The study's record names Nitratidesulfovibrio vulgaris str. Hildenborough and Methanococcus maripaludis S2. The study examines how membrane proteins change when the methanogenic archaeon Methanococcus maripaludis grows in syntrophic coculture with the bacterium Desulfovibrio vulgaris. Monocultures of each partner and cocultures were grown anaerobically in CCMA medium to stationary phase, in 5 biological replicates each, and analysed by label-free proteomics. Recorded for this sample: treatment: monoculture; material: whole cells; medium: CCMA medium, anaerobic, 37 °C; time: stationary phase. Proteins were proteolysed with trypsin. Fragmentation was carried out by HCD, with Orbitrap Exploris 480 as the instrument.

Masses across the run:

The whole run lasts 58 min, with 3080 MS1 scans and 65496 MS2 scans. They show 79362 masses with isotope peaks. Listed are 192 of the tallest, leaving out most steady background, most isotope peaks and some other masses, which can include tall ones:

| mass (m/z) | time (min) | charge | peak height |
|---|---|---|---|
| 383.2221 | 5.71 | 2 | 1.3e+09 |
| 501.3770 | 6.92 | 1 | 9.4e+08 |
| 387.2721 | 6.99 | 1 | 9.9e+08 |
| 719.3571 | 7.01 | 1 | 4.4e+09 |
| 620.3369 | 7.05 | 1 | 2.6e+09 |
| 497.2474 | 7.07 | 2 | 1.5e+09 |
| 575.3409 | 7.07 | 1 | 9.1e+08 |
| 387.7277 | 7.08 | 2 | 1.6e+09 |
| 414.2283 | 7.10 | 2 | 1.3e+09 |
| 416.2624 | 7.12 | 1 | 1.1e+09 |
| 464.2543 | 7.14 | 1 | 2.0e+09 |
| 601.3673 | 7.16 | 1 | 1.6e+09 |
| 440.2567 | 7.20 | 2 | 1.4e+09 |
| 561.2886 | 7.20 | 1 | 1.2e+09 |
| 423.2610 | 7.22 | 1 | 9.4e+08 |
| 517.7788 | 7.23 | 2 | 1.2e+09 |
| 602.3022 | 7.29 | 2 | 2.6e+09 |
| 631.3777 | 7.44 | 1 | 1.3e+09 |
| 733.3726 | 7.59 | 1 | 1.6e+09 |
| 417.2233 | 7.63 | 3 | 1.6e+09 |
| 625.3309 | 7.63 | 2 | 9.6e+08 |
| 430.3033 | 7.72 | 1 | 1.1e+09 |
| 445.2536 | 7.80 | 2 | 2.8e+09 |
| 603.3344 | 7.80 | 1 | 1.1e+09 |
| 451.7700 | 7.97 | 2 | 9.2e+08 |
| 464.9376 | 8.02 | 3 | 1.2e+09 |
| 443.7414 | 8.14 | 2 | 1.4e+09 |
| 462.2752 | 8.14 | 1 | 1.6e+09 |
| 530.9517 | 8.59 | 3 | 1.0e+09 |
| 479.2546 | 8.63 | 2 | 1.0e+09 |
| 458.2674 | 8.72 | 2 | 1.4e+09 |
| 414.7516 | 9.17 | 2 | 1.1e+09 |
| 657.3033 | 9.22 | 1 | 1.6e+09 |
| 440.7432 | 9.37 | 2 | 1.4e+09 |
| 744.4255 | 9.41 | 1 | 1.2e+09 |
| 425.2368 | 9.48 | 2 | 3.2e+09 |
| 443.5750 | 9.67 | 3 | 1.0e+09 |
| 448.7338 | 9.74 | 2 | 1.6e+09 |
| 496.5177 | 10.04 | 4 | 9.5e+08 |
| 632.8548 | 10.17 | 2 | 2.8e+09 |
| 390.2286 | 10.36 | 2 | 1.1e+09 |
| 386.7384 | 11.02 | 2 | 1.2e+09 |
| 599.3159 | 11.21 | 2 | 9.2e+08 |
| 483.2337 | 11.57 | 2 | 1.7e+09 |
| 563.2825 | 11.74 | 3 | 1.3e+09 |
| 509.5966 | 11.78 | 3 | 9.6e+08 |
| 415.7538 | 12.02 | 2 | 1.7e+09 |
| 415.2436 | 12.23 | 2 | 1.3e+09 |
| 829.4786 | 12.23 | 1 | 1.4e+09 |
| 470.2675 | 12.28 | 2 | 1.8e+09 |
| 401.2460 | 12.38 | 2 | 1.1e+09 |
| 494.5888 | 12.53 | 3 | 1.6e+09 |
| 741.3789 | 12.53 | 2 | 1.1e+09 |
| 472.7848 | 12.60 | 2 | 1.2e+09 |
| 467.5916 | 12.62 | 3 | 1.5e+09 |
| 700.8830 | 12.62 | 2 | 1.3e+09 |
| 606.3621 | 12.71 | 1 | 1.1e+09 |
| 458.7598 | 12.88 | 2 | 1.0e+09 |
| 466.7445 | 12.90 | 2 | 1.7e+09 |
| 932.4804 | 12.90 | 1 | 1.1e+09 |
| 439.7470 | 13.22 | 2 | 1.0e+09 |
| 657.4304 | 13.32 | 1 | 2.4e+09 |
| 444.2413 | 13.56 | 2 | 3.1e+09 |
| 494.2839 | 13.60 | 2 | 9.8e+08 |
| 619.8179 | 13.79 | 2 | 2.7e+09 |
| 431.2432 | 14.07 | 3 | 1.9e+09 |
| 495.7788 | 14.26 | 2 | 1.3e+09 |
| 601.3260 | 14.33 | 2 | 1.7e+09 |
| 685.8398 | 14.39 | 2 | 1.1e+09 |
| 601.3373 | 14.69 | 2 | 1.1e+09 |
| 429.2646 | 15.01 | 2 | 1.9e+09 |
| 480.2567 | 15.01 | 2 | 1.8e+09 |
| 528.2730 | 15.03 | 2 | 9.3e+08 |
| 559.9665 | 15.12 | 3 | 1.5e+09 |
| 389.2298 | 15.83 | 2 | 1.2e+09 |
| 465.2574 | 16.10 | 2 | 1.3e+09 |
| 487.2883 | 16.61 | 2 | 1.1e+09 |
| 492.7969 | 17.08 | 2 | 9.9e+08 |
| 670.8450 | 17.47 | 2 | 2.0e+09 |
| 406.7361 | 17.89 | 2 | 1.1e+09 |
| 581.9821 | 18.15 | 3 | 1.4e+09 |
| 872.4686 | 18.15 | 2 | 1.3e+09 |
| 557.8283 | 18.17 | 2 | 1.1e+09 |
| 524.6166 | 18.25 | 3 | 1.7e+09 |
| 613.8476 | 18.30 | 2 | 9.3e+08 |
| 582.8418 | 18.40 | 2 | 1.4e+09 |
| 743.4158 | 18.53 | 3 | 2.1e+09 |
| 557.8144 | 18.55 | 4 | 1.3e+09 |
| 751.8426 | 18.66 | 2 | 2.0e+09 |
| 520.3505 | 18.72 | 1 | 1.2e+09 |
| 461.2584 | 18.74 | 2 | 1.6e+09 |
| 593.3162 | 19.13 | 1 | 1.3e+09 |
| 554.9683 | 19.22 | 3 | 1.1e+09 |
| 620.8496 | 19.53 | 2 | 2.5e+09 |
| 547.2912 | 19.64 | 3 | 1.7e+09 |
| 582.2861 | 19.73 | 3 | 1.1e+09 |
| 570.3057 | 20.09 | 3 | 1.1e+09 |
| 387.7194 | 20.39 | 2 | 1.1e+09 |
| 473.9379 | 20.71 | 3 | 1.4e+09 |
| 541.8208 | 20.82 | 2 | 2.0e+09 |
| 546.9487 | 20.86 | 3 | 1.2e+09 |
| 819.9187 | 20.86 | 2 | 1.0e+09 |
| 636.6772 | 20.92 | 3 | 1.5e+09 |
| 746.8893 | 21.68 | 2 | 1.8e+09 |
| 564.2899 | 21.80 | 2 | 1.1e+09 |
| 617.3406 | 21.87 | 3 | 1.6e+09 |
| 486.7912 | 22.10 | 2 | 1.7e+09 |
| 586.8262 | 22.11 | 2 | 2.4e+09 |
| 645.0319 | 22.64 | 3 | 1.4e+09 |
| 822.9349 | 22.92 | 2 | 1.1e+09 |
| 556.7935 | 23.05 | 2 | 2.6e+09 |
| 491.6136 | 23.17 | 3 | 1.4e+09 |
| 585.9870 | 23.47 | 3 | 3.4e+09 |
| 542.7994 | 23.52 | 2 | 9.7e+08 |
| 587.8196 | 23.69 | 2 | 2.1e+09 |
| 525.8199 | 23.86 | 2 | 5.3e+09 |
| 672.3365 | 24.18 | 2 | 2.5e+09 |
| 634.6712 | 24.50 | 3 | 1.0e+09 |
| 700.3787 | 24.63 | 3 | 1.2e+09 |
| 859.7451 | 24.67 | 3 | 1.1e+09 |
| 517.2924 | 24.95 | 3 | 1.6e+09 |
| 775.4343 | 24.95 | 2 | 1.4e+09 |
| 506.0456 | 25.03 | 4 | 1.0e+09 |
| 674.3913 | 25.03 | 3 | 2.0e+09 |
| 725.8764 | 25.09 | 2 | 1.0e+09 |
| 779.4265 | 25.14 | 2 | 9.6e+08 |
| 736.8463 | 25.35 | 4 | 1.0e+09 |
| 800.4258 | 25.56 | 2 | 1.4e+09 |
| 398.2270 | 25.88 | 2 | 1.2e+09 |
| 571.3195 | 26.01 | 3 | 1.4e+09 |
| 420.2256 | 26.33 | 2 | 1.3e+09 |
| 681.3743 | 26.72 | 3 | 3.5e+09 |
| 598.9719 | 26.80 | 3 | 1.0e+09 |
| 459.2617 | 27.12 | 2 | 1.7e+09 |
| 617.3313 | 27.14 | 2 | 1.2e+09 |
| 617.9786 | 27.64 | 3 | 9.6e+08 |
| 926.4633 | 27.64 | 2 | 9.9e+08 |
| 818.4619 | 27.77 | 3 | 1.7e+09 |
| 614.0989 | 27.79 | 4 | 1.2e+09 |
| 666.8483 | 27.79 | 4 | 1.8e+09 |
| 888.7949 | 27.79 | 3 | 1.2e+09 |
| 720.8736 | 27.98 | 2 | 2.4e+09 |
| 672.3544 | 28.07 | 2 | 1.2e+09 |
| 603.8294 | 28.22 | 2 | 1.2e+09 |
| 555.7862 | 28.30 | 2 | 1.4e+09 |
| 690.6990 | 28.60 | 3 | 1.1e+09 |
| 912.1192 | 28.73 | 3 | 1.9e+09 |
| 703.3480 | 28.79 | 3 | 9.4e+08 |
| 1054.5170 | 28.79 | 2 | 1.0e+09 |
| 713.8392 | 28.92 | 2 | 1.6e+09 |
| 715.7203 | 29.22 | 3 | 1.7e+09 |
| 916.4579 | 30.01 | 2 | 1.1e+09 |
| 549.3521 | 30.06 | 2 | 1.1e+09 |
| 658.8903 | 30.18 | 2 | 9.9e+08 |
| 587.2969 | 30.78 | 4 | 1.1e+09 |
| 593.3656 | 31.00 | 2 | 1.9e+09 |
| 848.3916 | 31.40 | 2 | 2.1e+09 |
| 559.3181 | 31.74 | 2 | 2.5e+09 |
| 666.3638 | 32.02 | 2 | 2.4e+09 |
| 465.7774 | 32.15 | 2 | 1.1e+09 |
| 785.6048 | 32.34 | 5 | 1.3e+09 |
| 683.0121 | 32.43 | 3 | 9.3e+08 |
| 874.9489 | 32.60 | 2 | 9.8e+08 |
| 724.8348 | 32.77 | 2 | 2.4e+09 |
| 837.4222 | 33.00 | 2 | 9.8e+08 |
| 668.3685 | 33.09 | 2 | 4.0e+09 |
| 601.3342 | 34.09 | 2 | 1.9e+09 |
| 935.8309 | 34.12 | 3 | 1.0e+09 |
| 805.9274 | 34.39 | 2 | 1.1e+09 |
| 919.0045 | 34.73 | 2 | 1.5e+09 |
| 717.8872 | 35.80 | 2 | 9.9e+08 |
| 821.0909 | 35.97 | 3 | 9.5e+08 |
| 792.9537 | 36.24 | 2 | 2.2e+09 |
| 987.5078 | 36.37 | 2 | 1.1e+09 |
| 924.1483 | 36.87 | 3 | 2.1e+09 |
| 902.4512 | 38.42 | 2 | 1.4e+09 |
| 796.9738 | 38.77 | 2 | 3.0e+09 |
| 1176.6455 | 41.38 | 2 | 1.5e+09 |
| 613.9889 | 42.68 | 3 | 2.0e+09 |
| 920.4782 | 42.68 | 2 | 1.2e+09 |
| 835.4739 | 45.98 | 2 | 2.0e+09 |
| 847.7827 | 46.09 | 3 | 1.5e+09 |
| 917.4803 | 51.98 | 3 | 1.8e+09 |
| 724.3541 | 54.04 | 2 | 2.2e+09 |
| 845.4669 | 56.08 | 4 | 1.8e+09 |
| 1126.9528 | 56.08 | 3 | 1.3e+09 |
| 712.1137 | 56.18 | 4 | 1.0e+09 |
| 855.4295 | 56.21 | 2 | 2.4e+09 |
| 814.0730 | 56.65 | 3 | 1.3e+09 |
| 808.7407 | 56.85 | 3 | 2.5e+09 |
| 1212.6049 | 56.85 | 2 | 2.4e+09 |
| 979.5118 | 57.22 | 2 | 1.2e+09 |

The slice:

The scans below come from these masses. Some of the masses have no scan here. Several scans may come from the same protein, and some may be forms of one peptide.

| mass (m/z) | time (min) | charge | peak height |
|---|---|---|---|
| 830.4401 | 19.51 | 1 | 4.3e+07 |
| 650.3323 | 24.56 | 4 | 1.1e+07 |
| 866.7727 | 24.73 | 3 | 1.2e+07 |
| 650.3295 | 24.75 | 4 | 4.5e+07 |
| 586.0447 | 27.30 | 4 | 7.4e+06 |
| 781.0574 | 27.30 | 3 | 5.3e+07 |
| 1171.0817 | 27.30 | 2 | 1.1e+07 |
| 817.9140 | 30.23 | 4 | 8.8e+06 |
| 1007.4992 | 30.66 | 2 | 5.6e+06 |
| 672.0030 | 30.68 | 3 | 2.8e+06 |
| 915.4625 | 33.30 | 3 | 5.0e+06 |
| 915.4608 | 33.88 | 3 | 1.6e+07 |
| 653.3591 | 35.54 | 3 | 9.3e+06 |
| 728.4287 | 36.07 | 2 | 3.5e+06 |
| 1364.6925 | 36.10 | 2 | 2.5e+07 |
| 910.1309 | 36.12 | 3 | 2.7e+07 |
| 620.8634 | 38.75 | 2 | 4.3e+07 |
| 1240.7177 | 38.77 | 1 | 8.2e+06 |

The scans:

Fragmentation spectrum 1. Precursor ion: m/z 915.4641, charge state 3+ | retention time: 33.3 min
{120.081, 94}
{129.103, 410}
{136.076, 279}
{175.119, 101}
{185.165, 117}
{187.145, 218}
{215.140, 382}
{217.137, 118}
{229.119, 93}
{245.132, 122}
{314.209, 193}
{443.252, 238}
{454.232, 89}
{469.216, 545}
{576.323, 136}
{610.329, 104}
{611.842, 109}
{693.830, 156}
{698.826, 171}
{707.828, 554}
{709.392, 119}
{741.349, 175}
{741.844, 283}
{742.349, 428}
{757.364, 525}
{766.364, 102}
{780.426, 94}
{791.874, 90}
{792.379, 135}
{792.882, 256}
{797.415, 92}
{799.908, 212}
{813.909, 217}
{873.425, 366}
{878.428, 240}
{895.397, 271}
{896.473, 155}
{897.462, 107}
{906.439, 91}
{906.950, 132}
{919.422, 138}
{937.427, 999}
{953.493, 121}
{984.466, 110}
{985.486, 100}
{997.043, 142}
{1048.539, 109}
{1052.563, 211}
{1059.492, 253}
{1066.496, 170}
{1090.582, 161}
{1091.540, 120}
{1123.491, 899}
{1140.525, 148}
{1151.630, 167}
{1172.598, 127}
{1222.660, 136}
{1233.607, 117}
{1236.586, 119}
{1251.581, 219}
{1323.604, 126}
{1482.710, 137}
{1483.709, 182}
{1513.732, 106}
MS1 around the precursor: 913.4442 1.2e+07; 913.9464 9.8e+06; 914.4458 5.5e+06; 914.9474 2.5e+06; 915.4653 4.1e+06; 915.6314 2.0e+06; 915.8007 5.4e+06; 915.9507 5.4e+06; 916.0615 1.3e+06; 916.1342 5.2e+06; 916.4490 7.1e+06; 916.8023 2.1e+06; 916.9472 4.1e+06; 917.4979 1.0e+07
Interpretation: TLVEPGEAVGVVAAQSIGEPGTQM(ox)TMR
Match probability: 65%
Alternatives: TLVEPGEAVGVVAAQSIGEPGTQMTM(ox)R (30%)
Protein: DNA-directed RNA polymerase subunit Rpo1C (rpo1C, Q6LXI7)
Interpreted peaks, assuming the first: 175.119 is y1, 937.427 is y8, 469.216 is y8++, 1123.491 is y10, 1236.586 is y11, 1323.604 is y12, 215.140 is b2, 314.209 is b3, 443.252 is b4, 797.415 is b8, 896.473 is b9, 953.493 is b10, 1052.563 is b11, 1151.630 is b12, 1222.660 is b13, 873.425 is y8-CH4SO, 919.422 is y8-H2O, 1059.492 is y10-CH4SO, 187.145 is a2, 454.232 is int(PGEAV)

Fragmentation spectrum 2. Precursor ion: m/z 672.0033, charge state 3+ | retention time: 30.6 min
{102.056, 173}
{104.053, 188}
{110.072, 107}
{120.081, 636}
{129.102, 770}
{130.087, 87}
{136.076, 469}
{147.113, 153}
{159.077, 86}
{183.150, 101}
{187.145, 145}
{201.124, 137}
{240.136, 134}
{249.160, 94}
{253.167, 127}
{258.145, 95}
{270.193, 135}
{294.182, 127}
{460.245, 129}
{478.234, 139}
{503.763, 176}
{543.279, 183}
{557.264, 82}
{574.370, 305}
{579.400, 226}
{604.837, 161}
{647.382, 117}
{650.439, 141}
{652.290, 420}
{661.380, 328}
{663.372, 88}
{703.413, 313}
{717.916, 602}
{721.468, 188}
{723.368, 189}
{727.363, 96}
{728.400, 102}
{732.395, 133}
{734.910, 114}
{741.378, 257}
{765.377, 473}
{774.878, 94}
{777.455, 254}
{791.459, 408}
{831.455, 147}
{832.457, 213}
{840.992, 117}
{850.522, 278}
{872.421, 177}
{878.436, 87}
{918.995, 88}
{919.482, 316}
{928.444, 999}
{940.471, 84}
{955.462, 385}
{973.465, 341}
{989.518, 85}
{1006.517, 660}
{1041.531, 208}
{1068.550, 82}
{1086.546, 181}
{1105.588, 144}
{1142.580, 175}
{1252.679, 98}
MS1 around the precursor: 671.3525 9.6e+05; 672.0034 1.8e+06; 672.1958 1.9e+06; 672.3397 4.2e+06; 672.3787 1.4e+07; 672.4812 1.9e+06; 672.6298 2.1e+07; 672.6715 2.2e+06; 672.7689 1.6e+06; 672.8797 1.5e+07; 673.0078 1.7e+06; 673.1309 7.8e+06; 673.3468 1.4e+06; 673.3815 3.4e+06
Interpretation: KEPSTPTMTIYLNDEFK
Match probability: 99%
Protein: DNA-directed RNA polymerase subunit Rpo1C (rpo1C, Q6LXI7)
Interpreted peaks: 147.113 is y1, 294.182 is y2, 652.290 is y5, 765.377 is y6, 928.444 is y7, 1041.531 is y8, 1142.580 is y9, 258.145 is b2, 543.279 is b5, 741.378 is b7, 872.421 is b8, 973.465 is b9, 1086.546 is b10, 129.102 is y1-H2O, 130.087 is y1-NH3, 727.363 is y12-H2O++, 240.136 is b2-H2O, 723.368 is b7-H2O, 955.462 is b9-H2O, 478.234 is b9-H2O++, 1068.550 is b10-H2O, 102.056 is imm E, 104.053 is imm M, 120.081 is imm F, 136.076 is imm Y
Probably mixed in: LRPLVAAEKDDLLFVSSEESAIRK [z=4] - 270.193 is b2, 574.370 is y5, 579.400 is b5, 650.439 is b6, 703.413 is y6, 832.457 is y7, 850.522 is b8, 919.482 is y8, 1006.517 is y9, 1105.588 is y10

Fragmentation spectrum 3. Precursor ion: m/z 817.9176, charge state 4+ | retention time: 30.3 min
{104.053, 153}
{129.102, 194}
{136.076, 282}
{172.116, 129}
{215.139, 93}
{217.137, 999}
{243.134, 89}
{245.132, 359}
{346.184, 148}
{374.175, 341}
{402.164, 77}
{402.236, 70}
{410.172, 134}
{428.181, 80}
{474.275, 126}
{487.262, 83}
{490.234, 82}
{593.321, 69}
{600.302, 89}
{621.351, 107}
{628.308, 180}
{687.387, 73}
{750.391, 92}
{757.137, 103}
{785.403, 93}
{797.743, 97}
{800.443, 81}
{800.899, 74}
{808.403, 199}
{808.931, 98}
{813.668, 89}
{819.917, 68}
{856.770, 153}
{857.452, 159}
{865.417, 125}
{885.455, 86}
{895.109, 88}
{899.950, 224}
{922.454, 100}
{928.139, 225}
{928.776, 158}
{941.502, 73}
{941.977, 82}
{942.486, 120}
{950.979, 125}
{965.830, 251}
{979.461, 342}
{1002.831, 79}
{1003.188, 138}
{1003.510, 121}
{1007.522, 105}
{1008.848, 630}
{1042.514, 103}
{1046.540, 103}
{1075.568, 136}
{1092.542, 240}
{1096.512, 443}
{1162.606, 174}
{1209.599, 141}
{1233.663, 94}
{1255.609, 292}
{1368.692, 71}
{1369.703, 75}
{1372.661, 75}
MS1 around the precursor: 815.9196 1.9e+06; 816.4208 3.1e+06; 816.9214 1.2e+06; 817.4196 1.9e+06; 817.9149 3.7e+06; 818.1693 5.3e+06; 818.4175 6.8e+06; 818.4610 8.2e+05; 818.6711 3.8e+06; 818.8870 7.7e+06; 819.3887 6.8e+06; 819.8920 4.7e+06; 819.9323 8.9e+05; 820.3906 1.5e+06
Interpretation: MIEIVDARKEPSTPTMTIYLNDEFKGNR
Match probability: 99%
Protein: DNA-directed RNA polymerase subunit Rpo1C (rpo1C, Q6LXI7)
Interpreted peaks: 346.184 is y3, 474.275 is y4, 621.351 is y5, 750.391 is y6, 865.417 is y7, 979.461 is y8, 490.234 is y8++, 1092.542 is y9, 1255.609 is y10, 628.308 is y10++, 1368.692 is y11, 800.899 is y13++, 899.950 is y15++, 600.302 is y15+++, 1042.514 is y18++, 856.770 is y22+++, 895.109 is y23+++, 928.139 is y24+++, 965.830 is y25+++, 1008.848 is y26+++, 1046.540 is y27+++, 245.132 is b2, 374.175 is b3, 487.262 is b4, 593.321 is b10++, 1369.703 is b12, 950.979 is b17++, 1007.522 is b18++, 941.977 is b17-H2O++, 217.137 is a2, 813.668 is parent-NH3++++, 215.139 is int(TI), 243.134 is int(IE), 104.053 is imm M, 136.076 is imm Y, 942.486 is b17-H2O++ M+1
Probably mixed in: YTYISSNPEYMLR [z=2] - 428.181 is b3, 808.403 is y6, 1096.512 is y9, 1209.599 is y10, 1372.661 is y11

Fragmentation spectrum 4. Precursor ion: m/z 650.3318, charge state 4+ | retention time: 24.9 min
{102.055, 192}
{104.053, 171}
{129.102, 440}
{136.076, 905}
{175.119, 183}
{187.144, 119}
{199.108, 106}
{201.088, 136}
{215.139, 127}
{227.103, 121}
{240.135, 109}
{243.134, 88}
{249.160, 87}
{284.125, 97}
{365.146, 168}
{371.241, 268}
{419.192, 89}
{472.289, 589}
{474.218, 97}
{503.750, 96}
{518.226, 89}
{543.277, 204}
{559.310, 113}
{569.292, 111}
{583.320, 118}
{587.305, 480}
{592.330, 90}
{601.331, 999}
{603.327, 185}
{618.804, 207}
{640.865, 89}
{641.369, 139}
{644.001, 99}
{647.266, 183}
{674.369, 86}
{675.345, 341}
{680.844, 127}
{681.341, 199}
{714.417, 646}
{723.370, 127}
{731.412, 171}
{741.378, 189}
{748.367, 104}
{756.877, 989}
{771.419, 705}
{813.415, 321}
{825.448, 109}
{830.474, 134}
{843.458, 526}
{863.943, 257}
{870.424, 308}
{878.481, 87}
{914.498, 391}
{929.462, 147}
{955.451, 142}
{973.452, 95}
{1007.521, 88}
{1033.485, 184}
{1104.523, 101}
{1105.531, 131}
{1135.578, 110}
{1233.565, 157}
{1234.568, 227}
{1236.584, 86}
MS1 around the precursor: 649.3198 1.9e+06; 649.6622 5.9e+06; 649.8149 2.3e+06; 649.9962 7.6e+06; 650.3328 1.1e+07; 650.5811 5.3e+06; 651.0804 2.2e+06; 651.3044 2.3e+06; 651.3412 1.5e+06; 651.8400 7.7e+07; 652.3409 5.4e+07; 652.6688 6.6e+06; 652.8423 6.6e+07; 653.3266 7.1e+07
Compared with scan 2, the neutral mass is about 584.31 Da heavier. The peaks in common include that scan's b5, b7 and b9. Shifted by that mass: that scan's y1 to 731.412 (y6 here), y2 to 878.481 (y7 here), y5 to 1236.584 (y10 here).
Interpretation: KEPSTPTMTIYLNDEFKGNREK
Match probability: 99%
Protein: DNA-directed RNA polymerase subunit Rpo1C (rpo1C, Q6LXI7)
Interpreted peaks: 603.327 is y5, 731.412 is y6, 878.481 is y7, 1007.521 is y8, 1236.584 is y10, 618.804 is y10++, 675.345 is y11++, 756.877 is y12++, 813.415 is y13++, 863.943 is y14++, 929.462 is y15++, 543.277 is b5, 741.378 is b7, 973.452 is b9, 129.102 is y1-H2O, 1104.523 is y9-H2O, 1105.531 is y9-NH3, 748.367 is y12-NH3++, 240.135 is b2-H2O, 723.370 is b7-H2O, 955.451 is b9-H2O, 102.055 is imm E, 104.053 is imm M, 136.076 is imm Y
Probably mixed in: SKEEIPEGYAEIETPVR [z=3] - 175.119 is y1, 371.241 is y3, 472.289 is y4, 474.218 is b4, 587.305 is b5, 601.331 is y5, 714.417 is y6, 843.458 is y7, 870.424 is b8, 914.498 is y8, 1033.485 is b9, 1233.565 is b11

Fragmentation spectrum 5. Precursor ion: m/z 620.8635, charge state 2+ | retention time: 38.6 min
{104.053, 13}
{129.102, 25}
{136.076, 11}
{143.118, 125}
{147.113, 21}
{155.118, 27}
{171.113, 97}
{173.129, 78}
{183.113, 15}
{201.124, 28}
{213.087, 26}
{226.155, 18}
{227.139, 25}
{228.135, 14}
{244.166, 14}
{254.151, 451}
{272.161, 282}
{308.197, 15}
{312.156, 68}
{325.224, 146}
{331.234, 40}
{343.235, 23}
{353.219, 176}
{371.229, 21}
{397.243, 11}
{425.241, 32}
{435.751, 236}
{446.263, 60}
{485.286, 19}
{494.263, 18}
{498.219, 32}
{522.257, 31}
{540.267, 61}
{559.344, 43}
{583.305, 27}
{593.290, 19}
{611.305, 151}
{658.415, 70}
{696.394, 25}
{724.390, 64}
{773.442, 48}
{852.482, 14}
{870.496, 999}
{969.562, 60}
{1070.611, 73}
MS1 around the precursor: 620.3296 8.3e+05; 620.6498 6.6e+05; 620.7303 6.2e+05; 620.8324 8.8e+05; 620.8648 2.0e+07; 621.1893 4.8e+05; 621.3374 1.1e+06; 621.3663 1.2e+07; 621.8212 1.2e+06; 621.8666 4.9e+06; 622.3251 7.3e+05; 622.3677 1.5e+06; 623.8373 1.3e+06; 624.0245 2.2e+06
Interpretation: GLTVPDVIDAIK
Match probability: 99%
Protein: DNA-directed RNA polymerase subunit Rpo1C (rpo1C, Q6LXI7)
Interpreted peaks: 147.113 is y1, 331.234 is y3, 446.263 is y4, 559.344 is y5, 658.415 is y6, 773.442 is y7, 870.496 is y8, 435.751 is y8++, 969.562 is y9, 485.286 is y9++, 1070.611 is y10, 171.113 is b2, 272.161 is b3, 371.229 is b4, 583.305 is b6, 129.102 is y1-H2O, 852.482 is y8-H2O, 254.151 is b3-H2O, 353.219 is b4-H2O, 143.118 is a2, 244.166 is a3, 343.235 is a4, 173.129 is int(TV-CO), 183.113 is int(TV-H2O), 201.124 is int(TV), 213.087 is int(PD), 312.156 is int(VPD), 425.241 is int(PDVI), 540.267 is int(PDVID), 611.305 is int(PDVIDA)

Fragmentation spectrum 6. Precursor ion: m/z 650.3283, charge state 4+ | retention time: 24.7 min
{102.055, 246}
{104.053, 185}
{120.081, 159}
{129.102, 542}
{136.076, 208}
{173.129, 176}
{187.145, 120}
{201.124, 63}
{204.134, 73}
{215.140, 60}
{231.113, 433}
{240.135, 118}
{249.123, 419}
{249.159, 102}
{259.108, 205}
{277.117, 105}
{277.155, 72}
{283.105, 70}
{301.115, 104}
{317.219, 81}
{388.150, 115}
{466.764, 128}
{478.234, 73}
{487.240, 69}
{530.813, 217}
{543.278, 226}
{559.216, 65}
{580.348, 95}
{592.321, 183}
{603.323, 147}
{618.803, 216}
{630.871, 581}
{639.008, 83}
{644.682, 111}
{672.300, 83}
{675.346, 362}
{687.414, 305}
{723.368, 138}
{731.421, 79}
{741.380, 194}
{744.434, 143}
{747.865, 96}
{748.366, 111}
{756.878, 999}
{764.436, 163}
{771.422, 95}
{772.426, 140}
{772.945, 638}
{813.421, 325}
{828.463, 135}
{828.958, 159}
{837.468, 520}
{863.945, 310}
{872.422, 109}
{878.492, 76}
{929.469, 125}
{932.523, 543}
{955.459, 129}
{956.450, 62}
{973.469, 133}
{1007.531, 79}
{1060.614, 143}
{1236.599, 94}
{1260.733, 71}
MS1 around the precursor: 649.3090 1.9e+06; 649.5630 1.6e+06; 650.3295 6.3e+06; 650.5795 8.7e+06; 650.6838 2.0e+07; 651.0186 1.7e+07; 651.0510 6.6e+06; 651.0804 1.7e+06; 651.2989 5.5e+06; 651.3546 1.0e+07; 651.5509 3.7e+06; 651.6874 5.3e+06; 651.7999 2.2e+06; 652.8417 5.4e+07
Same precursor as scan 4 and at about the same time. The peaks in common include that scan's y8, y10, y10++, y11++, y12++, y13++, y14++ and y15++.
Interpretation: KEPSTPTMTIYLNDEFKGNREK
Match probability: 99%
Protein: DNA-directed RNA polymerase subunit Rpo1C (rpo1C, Q6LXI7)
Interpreted peaks: 603.323 is y5, 731.421 is y6, 878.492 is y7, 1007.531 is y8, 1236.599 is y10, 618.803 is y10++, 675.346 is y11++, 756.878 is y12++, 813.421 is y13++, 863.945 is y14++, 929.469 is y15++, 543.278 is b5, 741.380 is b7, 872.422 is b8, 973.469 is b9, 487.240 is b9++, 129.102 is y1-H2O, 748.366 is y12-NH3++, 240.135 is b2-H2O, 723.368 is b7-H2O, 955.459 is b9-H2O, 956.450 is b9-NH3, 478.234 is b9-H2O++, 102.055 is imm E, 104.053 is imm M, 120.081 is imm F, 136.076 is imm Y
Probably mixed in: EFEGNITVKPNFKELGK [z=3] - 204.134 is y2, 277.117 is b2, 317.219 is y3, 932.523 is y8, 1060.614 is y9, 1260.733 is y11

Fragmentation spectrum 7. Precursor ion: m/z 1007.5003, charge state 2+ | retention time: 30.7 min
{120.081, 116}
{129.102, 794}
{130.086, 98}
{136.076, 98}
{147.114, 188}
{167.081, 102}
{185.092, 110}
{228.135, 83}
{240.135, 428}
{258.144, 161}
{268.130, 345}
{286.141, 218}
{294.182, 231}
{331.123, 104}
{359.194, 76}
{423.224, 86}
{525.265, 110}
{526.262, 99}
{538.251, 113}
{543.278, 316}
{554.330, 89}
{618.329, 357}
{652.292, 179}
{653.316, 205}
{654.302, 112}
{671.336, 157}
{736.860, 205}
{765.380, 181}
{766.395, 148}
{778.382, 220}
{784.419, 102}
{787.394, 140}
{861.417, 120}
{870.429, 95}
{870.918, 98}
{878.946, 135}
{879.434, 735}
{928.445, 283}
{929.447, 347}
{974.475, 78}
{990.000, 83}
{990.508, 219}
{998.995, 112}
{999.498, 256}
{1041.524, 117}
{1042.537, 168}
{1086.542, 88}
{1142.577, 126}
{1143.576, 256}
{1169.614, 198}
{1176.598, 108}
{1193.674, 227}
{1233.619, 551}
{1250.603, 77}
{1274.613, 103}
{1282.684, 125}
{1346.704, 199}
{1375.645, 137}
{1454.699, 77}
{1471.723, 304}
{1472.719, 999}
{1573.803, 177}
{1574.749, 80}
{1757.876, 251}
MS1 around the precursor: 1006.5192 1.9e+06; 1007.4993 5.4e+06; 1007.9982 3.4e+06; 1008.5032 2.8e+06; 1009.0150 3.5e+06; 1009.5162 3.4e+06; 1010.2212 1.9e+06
The same neutral mass as scan 2, at another charge and at about the same time. Shared peaks include scan 2's b10, y1, y2, y5, y6, y7, y8 and y9.
Interpretation: KEPSTPTMTIYLNDEFK
Match probability: 99%
Protein: DNA-directed RNA polymerase subunit Rpo1C (rpo1C, Q6LXI7)
Interpreted peaks: 147.114 is y1, 294.182 is y2, 423.224 is y3, 538.251 is y4, 652.292 is y5, 765.380 is y6, 928.445 is y7, 1041.524 is y8, 1142.577 is y9, 1471.723 is y12, 258.144 is b2, 543.278 is b5, 1086.542 is b10, 129.102 is y1-H2O, 130.086 is y1-NH3, 1454.699 is y12-NH3, 778.382 is y13-NH3++, 240.135 is b2-H2O, 525.265 is b5-H2O, 1574.749 is b14-NH3, 787.394 is b14-H2O++, 998.995 is parent-NH3++, 268.130 is int(PST-H2O), 286.141 is int(PST), 120.081 is imm F, 136.076 is imm Y, 999.498 is parent-NH3++ M+1

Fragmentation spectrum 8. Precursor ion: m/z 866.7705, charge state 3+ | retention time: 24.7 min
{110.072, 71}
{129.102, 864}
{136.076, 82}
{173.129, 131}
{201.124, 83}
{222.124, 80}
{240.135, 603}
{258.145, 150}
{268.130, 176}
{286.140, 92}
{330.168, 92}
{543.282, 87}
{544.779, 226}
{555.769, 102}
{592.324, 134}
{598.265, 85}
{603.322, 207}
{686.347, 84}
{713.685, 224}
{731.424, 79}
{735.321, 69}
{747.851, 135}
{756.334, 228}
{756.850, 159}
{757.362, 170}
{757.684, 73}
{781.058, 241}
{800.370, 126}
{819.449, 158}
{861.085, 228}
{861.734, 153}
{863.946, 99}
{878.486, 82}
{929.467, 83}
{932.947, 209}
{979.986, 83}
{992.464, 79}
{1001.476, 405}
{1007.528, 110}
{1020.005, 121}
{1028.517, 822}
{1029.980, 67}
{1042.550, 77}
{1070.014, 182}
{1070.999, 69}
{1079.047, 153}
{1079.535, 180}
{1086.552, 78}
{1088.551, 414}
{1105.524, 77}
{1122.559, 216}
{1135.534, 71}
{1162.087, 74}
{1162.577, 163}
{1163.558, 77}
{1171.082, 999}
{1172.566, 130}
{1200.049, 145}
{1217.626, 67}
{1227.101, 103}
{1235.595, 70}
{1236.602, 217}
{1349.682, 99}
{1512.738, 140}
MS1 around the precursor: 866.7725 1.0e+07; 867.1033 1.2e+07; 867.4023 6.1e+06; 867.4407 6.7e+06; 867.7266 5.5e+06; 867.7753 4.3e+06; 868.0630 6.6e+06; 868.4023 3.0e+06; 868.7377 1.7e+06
The same neutral mass as scan 6, at another charge and at about the same time. The peaks in common include scan 6's b5, y5, y6, y7, y8, y10, y14++ and y15++.
Interpretation: KEPSTPTMTIYLNDEFKGNREK
Match probability: 99%
Protein: DNA-directed RNA polymerase subunit Rpo1C (rpo1C, Q6LXI7)
Interpreted peaks: 603.322 is y5, 731.424 is y6, 878.486 is y7, 1007.528 is y8, 1122.559 is y9, 1236.602 is y10, 1349.682 is y11, 1512.738 is y12, 863.946 is y14++, 929.467 is y15++, 979.986 is y16++, 1028.517 is y17++, 1079.047 is y18++, 1171.082 is y20++, 781.058 is y20+++, 1235.595 is y21++, 258.145 is b2, 543.282 is b5, 1086.552 is b10, 1162.087 is b20++, 129.102 is y1-H2O, 1105.524 is y9-NH3, 1020.005 is y17-NH3++, 1162.577 is y20-NH3++, 1227.101 is y21-NH3++, 240.135 is b2-H2O, 861.085 is parent-NH3+++, 268.130 is int(PST-H2O), 286.140 is int(PST), 136.076 is imm Y

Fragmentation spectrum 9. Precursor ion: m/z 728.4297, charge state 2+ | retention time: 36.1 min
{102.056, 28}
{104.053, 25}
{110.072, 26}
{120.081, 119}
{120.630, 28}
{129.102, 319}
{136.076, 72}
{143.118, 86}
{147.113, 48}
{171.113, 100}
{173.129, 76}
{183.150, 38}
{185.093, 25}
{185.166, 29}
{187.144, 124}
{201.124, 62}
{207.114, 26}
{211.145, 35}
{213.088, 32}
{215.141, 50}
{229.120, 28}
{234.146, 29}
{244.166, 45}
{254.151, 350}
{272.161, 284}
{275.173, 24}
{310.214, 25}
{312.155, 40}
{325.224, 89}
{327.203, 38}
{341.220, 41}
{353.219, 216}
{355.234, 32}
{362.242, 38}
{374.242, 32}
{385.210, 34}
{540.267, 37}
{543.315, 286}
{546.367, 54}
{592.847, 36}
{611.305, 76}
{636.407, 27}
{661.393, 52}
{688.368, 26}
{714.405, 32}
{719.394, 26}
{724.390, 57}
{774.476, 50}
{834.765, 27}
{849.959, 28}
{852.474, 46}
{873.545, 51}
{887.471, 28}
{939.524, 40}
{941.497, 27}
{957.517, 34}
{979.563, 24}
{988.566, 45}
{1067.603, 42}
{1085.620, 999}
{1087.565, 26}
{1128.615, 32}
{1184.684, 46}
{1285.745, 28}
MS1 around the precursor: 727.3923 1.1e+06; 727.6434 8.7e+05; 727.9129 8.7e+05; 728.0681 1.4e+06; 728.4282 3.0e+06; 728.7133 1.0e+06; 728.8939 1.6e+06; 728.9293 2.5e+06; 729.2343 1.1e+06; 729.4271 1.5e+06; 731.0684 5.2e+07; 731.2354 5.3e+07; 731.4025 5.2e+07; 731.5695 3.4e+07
Against scan 5, the neutral mass is about 215.13 Da heavier. The peaks in common include scan 5's b2, b3 and y1. Shifted by that mass: that scan's y3 to 546.367 (y5 here), y4 to 661.393 (y6 here), y5 to 774.476 (y7 here), y6 to 873.545 (y8 here), y7 to 988.566 (y9 here).
Interpretation: GLTVPDVIDAIKSK
Match probability: 99%
Protein: DNA-directed RNA polymerase subunit Rpo1C (rpo1C, Q6LXI7)
Interpreted peaks: 147.113 is y1, 234.146 is y2, 362.242 is y3, 546.367 is y5, 661.393 is y6, 774.476 is y7, 873.545 is y8, 988.566 is y9, 1085.620 is y10, 543.315 is y10++, 1184.684 is y11, 592.847 is y11++, 1285.745 is y12, 171.113 is b2, 272.161 is b3, 129.102 is y1-H2O, 1067.603 is y10-H2O, 254.151 is b3-H2O, 353.219 is b4-H2O, 143.118 is a2, 244.166 is a3, 173.129 is int(TV-CO), 185.093 is int(PD-CO), 187.144 is int(LT-CO), 201.124 is int(TV), 213.088 is int(PD), 215.141 is int(LT), 229.120 is int(ID), 312.155 is int(VPD), 540.267 is int(PDVID), 611.305 is int(PDVIDA)

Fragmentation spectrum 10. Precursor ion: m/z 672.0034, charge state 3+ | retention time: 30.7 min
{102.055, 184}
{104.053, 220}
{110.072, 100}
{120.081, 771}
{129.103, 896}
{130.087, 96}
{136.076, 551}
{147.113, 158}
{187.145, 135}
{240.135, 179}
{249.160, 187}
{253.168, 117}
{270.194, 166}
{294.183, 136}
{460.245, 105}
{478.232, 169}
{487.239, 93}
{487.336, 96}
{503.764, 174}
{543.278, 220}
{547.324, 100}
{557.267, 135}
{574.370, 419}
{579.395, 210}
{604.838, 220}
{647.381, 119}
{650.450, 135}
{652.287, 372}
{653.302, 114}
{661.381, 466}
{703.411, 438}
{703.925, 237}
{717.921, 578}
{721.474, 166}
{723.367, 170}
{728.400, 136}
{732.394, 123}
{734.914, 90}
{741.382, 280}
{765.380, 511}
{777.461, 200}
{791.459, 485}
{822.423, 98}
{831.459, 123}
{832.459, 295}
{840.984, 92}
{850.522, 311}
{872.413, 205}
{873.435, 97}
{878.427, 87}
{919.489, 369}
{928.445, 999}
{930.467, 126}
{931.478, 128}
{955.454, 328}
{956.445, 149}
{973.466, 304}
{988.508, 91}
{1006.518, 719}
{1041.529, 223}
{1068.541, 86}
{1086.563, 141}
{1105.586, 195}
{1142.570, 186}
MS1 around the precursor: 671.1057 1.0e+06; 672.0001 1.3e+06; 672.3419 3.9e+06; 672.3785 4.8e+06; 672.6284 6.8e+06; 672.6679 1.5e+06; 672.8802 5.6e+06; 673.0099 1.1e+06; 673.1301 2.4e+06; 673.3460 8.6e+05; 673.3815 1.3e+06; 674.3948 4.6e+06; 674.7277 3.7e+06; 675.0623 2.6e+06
Same precursor as scan 2 and at about the same time. Shared peaks include scan 2's b10, y1, y2, y5, y6, y7, y8 and y9.
Interpretation: KEPSTPTMTIYLNDEFK
Match probability: 99%
Protein: DNA-directed RNA polymerase subunit Rpo1C (rpo1C, Q6LXI7)
Interpreted peaks: 147.113 is y1, 294.183 is y2, 652.287 is y5, 765.380 is y6, 928.445 is y7, 1041.529 is y8, 1142.570 is y9, 543.278 is b5, 741.382 is b7, 872.413 is b8, 973.466 is b9, 487.239 is b9++, 1086.563 is b10, 129.103 is y1-H2O, 130.087 is y1-NH3, 240.135 is b2-H2O, 723.367 is b7-H2O, 955.454 is b9-H2O, 956.445 is b9-NH3, 478.232 is b9-H2O++, 1068.541 is b10-H2O, 102.055 is imm E, 104.053 is imm M, 120.081 is imm F, 136.076 is imm Y
Probably mixed in: LRPLVAAEKDDLLFVSSEESAIRK [z=4] - 270.194 is b2, 487.336 is y4, 574.370 is y5, 579.395 is b5, 703.411 is y6, 721.474 is b7, 832.459 is y7, 850.522 is b8, 919.489 is y8, 1006.518 is y9, 1105.586 is y10

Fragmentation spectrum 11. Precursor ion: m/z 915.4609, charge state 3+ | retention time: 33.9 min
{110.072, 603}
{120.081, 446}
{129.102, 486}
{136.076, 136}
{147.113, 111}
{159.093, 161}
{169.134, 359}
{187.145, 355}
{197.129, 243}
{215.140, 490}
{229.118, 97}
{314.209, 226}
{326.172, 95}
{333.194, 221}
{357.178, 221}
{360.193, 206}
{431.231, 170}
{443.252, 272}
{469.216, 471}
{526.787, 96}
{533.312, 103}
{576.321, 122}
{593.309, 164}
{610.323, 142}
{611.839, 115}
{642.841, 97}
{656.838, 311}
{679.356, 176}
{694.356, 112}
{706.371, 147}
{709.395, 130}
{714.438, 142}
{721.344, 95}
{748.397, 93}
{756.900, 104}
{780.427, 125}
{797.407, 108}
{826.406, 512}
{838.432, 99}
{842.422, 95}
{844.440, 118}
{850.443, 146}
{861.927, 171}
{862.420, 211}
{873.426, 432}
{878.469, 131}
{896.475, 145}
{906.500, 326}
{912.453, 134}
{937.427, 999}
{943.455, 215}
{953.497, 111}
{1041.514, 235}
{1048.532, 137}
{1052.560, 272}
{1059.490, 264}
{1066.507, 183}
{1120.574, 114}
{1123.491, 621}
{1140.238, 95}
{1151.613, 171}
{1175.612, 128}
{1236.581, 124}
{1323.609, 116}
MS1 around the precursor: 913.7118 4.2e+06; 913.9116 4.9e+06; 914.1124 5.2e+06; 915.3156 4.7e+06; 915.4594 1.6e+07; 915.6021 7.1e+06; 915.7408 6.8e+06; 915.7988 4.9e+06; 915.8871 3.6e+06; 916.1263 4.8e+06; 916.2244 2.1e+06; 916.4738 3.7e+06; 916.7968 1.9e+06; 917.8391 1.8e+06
Interpretation: TLVEPGEAVGVVAAQSIGEPGTQM(ox)TMR
Match probability: 60%
Alternatives: TLVEPGEAVGVVAAQSIGEPGTQMTM(ox)R (30%)
Protein: DNA-directed RNA polymerase subunit Rpo1C (rpo1C, Q6LXI7)
Interpreted peaks, assuming the first: 937.427 is y8, 469.216 is y8++, 1123.491 is y10, 1236.581 is y11, 1323.609 is y12, 215.140 is b2, 314.209 is b3, 443.252 is b4, 797.407 is b8, 896.475 is b9, 953.497 is b10, 1052.560 is b11, 873.426 is y8-CH4SO, 1059.490 is y10-CH4SO, 197.129 is b2-H2O, 878.469 is b9-H2O, 187.145 is a2, 326.172 is int(VEP), 357.178 is int(GEAV)

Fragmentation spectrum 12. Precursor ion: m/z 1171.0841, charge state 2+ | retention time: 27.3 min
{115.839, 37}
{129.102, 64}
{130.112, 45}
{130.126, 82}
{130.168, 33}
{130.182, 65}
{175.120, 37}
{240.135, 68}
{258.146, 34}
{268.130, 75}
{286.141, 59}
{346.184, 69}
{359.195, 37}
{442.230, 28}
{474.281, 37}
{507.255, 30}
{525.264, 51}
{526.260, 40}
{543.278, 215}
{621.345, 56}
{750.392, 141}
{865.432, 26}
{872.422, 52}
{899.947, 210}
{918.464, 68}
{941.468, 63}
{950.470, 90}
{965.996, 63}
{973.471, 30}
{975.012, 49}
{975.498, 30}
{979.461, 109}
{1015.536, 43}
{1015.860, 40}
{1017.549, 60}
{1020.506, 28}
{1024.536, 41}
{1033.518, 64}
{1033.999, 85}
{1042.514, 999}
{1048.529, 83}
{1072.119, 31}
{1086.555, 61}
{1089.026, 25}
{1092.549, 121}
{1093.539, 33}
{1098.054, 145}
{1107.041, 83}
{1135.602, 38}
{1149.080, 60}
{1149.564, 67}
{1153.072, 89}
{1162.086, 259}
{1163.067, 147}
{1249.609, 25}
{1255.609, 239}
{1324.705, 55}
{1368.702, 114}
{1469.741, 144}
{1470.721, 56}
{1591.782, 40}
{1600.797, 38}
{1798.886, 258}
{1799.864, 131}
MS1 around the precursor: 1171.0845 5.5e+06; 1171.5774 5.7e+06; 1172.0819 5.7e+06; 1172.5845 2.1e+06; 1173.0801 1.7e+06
Compared with scan 6, this peptide measures about 257.13 Da lighter. The peaks in common include that scan's b5, b8 and b9. Moved by the same mass: that scan's y5 to 346.184 (y3 here), y6 to 474.281 (y4 here), y8 to 750.392 (y6 here), y10 to 979.461 (y8 here).
Interpretation: KEPSTPTMTIYLNDEFKGNR
Match probability: 99%
Protein: DNA-directed RNA polymerase subunit Rpo1C (rpo1C, Q6LXI7)
Interpreted peaks: 175.120 is y1, 346.184 is y3, 474.281 is y4, 621.345 is y5, 750.392 is y6, 865.432 is y7, 979.461 is y8, 1092.549 is y9, 1255.609 is y10, 1368.702 is y11, 1469.741 is y12, 1600.797 is y13, 1798.886 is y15, 899.947 is y15++, 950.470 is y16++, 1042.514 is y18++, 1107.041 is y19++, 258.146 is b2, 442.230 is b4, 543.278 is b5, 872.422 is b8, 973.471 is b9, 1086.555 is b10, 1249.609 is b11, 1591.782 is b14, 941.468 is y16-H2O++, 1033.518 is y18-H2O++, 1033.999 is y18-NH3++, 240.135 is b2-H2O, 525.264 is b5-H2O, 526.260 is b5-NH3, 1162.086 is parent-H2O++, 268.130 is int(PST-H2O), 286.141 is int(PST)

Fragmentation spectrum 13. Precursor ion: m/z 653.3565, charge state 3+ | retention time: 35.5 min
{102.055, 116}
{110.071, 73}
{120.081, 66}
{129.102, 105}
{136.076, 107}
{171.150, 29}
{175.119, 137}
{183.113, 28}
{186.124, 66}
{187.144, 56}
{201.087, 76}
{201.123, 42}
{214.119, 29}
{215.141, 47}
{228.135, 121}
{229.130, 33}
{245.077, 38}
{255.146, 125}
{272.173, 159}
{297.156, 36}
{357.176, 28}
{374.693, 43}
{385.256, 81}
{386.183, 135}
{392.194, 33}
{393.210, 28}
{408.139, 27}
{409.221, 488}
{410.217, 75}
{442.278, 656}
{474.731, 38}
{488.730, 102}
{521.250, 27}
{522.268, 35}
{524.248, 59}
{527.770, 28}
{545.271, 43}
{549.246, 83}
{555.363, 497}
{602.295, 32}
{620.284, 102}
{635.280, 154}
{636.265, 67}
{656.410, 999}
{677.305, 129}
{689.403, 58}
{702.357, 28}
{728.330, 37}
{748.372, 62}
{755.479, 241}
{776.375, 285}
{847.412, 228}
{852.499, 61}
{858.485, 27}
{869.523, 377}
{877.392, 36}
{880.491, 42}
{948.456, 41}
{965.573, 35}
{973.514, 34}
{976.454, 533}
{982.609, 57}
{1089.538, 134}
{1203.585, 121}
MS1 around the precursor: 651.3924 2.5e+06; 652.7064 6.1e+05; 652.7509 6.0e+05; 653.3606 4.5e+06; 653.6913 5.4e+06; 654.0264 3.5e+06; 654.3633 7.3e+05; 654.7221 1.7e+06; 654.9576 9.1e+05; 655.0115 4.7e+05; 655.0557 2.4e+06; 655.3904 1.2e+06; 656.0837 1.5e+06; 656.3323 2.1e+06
Interpretation: TFHYAGVAELNVTLGLPR
Match probability: 99%
Protein: DNA-directed RNA polymerase subunit Rpo1C (rpo1C, Q6LXI7)
Interpreted peaks: 175.119 is y1, 272.173 is y2, 385.256 is y3, 442.278 is y4, 555.363 is y5, 656.410 is y6, 755.479 is y7, 869.523 is y8, 982.609 is y9, 386.183 is b3, 549.246 is b4, 620.284 is b5, 677.305 is b6, 776.375 is b7, 847.412 is b8, 976.454 is b9, 488.730 is b9++, 1089.538 is b10, 545.271 is b10++, 1203.585 is b11, 602.295 is b11++, 702.357 is b13++, 255.146 is y2-NH3, 852.499 is y8-NH3, 965.573 is y9-NH3, 521.250 is a4, 948.456 is a9, 183.113 is int(VT-H2O), 186.124 is int(NV-CO), 187.144 is int(TL-CO), 201.087 is int(AE), 201.123 is int(VT), 214.119 is int(NV), 215.141 is int(TL), 228.135 is int(LN), 357.176 is int(ELN), 102.055 is imm E, 110.071 is imm H, 120.081 is imm F, 136.076 is imm Y

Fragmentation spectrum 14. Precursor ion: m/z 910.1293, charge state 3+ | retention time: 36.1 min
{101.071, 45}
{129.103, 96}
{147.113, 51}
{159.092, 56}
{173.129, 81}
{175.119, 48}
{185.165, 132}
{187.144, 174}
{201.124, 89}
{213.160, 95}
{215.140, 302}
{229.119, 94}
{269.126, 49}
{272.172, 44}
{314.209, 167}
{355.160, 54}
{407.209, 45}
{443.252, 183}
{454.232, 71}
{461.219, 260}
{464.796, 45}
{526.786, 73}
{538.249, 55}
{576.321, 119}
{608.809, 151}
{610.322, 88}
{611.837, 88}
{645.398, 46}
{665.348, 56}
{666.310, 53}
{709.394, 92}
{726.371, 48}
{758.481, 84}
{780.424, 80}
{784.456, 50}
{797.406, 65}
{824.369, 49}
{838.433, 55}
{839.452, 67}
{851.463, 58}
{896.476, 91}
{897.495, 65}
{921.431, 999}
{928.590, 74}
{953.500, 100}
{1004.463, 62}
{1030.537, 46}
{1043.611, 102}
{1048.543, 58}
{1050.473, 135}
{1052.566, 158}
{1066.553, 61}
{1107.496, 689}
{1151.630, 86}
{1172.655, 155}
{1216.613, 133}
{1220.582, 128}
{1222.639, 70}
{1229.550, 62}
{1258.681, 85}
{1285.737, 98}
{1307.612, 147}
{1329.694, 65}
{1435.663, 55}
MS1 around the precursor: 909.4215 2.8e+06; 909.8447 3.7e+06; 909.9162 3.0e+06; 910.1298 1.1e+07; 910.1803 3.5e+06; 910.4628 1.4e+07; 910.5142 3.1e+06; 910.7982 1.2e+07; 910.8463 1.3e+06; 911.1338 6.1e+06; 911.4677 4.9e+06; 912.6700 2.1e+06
Interpretation: TLVEPGEAVGVVAAQSIGEPGTQMTMR
Match probability: 99%
Protein: DNA-directed RNA polymerase subunit Rpo1C (rpo1C, Q6LXI7)
Interpreted peaks: 175.119 is y1, 407.209 is y3, 538.249 is y4, 666.310 is y5, 921.431 is y8, 461.219 is y8++, 1050.473 is y9, 1107.496 is y10, 1220.582 is y11, 1307.612 is y12, 1435.663 is y13, 215.140 is b2, 314.209 is b3, 443.252 is b4, 726.371 is b7, 797.406 is b8, 896.476 is b9, 953.500 is b10, 1052.566 is b11, 1151.630 is b12, 187.144 is a2, 173.129 is int(SI-CO), 201.124 is int(SI), 229.119 is int(VE), 355.160 is int(PGEA), 454.232 is int(PGEAV), 101.071 is imm Q
Probably mixed in: IVSENKITESDILIEDGIIQKIEK [z=3] - 147.113 is y1, 213.160 is b2, 645.398 is y5, 758.481 is y6, 784.456 is b7, 928.590 is y8, 1043.611 is y9, 1172.655 is y10, 1216.613 is b11, 1285.737 is y11, 1329.694 is b12

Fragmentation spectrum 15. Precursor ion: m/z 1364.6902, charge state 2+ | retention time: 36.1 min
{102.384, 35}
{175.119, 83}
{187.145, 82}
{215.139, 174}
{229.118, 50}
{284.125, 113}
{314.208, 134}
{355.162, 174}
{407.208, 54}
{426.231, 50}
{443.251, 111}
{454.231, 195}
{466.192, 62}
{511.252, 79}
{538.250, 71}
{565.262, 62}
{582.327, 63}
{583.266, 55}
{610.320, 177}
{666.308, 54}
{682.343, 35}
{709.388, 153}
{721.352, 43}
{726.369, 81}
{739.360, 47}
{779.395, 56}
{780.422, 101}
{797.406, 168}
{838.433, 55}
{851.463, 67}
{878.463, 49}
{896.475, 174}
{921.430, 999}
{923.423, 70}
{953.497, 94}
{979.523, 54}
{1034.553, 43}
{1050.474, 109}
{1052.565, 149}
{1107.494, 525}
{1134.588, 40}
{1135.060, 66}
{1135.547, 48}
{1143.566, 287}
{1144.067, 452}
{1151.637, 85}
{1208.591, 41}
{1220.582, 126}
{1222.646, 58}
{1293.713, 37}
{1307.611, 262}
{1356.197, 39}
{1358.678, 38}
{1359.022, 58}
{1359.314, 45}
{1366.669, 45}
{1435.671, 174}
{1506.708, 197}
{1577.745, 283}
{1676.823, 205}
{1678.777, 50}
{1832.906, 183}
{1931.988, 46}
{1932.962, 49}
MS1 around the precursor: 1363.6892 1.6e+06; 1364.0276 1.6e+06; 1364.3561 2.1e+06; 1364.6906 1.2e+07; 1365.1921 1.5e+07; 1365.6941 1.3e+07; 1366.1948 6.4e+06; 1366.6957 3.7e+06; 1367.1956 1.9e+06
Same neutral mass as scan 14, at another charge and at about the same time. Recurring here: scan 14's y4, y5, y8, y9, y10, y11, y12 and y13.
Interpretation: TLVEPGEAVGVVAAQSIGEPGTQMTMR
Match probability: 99%
Protein: DNA-directed RNA polymerase subunit Rpo1C (rpo1C, Q6LXI7)
Interpreted peaks: 175.119 is y1, 407.208 is y3, 538.250 is y4, 666.308 is y5, 921.430 is y8, 1050.474 is y9, 1107.494 is y10, 1220.582 is y11, 1307.611 is y12, 1435.671 is y13, 1506.708 is y14, 1577.745 is y15, 1676.823 is y16, 1832.906 is y18, 1931.988 is y19, 1143.566 is y23++, 215.139 is b2, 314.208 is b3, 443.251 is b4, 726.369 is b7, 797.406 is b8, 896.475 is b9, 953.497 is b10, 1052.565 is b11, 1151.637 is b12, 1293.713 is b14, 1135.060 is y23-NH3++, 779.395 is b8-H2O, 878.463 is b9-H2O, 1034.553 is b11-H2O, 187.145 is a2, 229.118 is int(VE), 284.125 is int(EPG), 355.162 is int(PGEA), 454.231 is int(PGEAV), 511.252 is int(PGEAVG), 1144.067 is y23++ M+1

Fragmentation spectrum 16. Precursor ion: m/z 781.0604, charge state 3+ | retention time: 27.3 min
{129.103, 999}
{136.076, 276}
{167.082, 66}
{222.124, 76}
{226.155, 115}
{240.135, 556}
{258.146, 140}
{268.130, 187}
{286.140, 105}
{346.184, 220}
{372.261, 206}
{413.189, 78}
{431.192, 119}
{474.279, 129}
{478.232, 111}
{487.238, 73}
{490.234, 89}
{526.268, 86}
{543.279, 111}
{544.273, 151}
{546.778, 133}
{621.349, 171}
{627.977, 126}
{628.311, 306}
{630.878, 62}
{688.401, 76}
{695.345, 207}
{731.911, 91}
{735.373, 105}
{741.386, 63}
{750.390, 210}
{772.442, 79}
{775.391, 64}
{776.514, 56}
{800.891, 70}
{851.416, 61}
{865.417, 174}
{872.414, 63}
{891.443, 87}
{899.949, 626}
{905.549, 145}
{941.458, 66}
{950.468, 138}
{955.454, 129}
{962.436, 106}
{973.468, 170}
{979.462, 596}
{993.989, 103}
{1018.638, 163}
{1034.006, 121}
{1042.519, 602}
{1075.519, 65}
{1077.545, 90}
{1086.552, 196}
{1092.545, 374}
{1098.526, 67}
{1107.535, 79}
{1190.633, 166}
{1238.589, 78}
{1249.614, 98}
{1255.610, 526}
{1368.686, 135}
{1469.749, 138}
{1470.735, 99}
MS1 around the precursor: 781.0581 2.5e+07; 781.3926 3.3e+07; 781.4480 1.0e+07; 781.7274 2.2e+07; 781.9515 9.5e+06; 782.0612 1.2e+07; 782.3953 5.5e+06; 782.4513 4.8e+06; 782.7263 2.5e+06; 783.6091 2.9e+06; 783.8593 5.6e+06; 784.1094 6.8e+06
The same neutral mass as scan 12, at another charge and at about the same time. The peaks in common include that scan's y8, y9, y10, y11, y12, y15++, y16++ and y18++.
Interpretation: KEPSTPTMTIYLNDEFKGNR
Match probability: 99%
Protein: DNA-directed RNA polymerase subunit Rpo1C (rpo1C, Q6LXI7)
Interpreted peaks: 346.184 is y3, 474.279 is y4, 621.349 is y5, 750.390 is y6, 865.417 is y7, 979.462 is y8, 490.234 is y8++, 1092.545 is y9, 546.778 is y9++, 1255.610 is y10, 628.311 is y10++, 1368.686 is y11, 1469.749 is y12, 735.373 is y12++, 800.891 is y13++, 851.416 is y14++, 899.949 is y15++, 950.468 is y16++, 993.989 is y17++, 1042.519 is y18++, 695.345 is y18+++, 258.146 is b2, 543.279 is b5, 741.386 is b7, 872.414 is b8, 973.468 is b9, 487.238 is b9++, 1086.552 is b10, 1249.614 is b11, 962.436 is y8-NH3, 1075.519 is y9-NH3, 1238.589 is y10-NH3, 941.458 is y16-H2O++, 1034.006 is y18-NH3++, 1098.526 is y19-NH3++, 240.135 is b2-H2O, 955.454 is b9-H2O, 478.232 is b9-H2O++, 268.130 is int(PST-H2O), 286.140 is int(PST), 136.076 is imm Y
Probably mixed in: VSDELIEKYLPKK [z=2] - 372.261 is y3, 905.549 is y7, 1018.638 is y8, 1077.545 is b9, 1190.633 is b10

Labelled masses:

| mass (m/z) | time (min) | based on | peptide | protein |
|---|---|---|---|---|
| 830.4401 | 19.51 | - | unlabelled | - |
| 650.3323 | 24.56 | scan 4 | KEPSTPTMTIYLNDEFKGNREK | rpo1C |
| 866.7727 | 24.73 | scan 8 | KEPSTPTMTIYLNDEFKGNREK | rpo1C |
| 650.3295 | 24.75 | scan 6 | KEPSTPTMTIYLNDEFKGNREK | rpo1C |
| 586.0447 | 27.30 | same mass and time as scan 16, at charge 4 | KEPSTPTMTIYLNDEFKGNR | rpo1C |
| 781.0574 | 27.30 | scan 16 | KEPSTPTMTIYLNDEFKGNR | rpo1C |
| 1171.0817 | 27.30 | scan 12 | KEPSTPTMTIYLNDEFKGNR | rpo1C |
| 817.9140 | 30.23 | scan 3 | MIEIVDARKEPSTPTMTIYLNDEFKGNR | rpo1C |
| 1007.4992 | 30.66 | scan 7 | KEPSTPTMTIYLNDEFK | rpo1C |
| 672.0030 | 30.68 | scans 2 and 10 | KEPSTPTMTIYLNDEFK | rpo1C |
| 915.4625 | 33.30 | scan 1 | TLVEPGEAVGVVAAQSIGEPGTQM(ox)TMR (site uncertain) | rpo1C |
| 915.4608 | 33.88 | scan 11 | TLVEPGEAVGVVAAQSIGEPGTQM(ox)TMR (site uncertain) | rpo1C |
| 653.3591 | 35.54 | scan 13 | TFHYAGVAELNVTLGLPR | rpo1C |
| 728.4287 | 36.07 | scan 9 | GLTVPDVIDAIKSK | rpo1C |
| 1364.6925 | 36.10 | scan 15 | TLVEPGEAVGVVAAQSIGEPGTQMTMR | rpo1C |
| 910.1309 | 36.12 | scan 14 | TLVEPGEAVGVVAAQSIGEPGTQMTMR | rpo1C |
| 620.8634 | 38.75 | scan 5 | GLTVPDVIDAIK | rpo1C |
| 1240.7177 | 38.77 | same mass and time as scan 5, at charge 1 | GLTVPDVIDAIK | rpo1C |

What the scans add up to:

- Scans 1, 2, 3, 4, 5, 6, 7, 8, 9, 10, 11, 12, 13, 14, 15 and 16: 8 peptides of DNA-directed RNA polymerase subunit Rpo1C (rpo1C, Q6LXI7). These scans cover residues 52-126 and 168-181 of its 386 residues.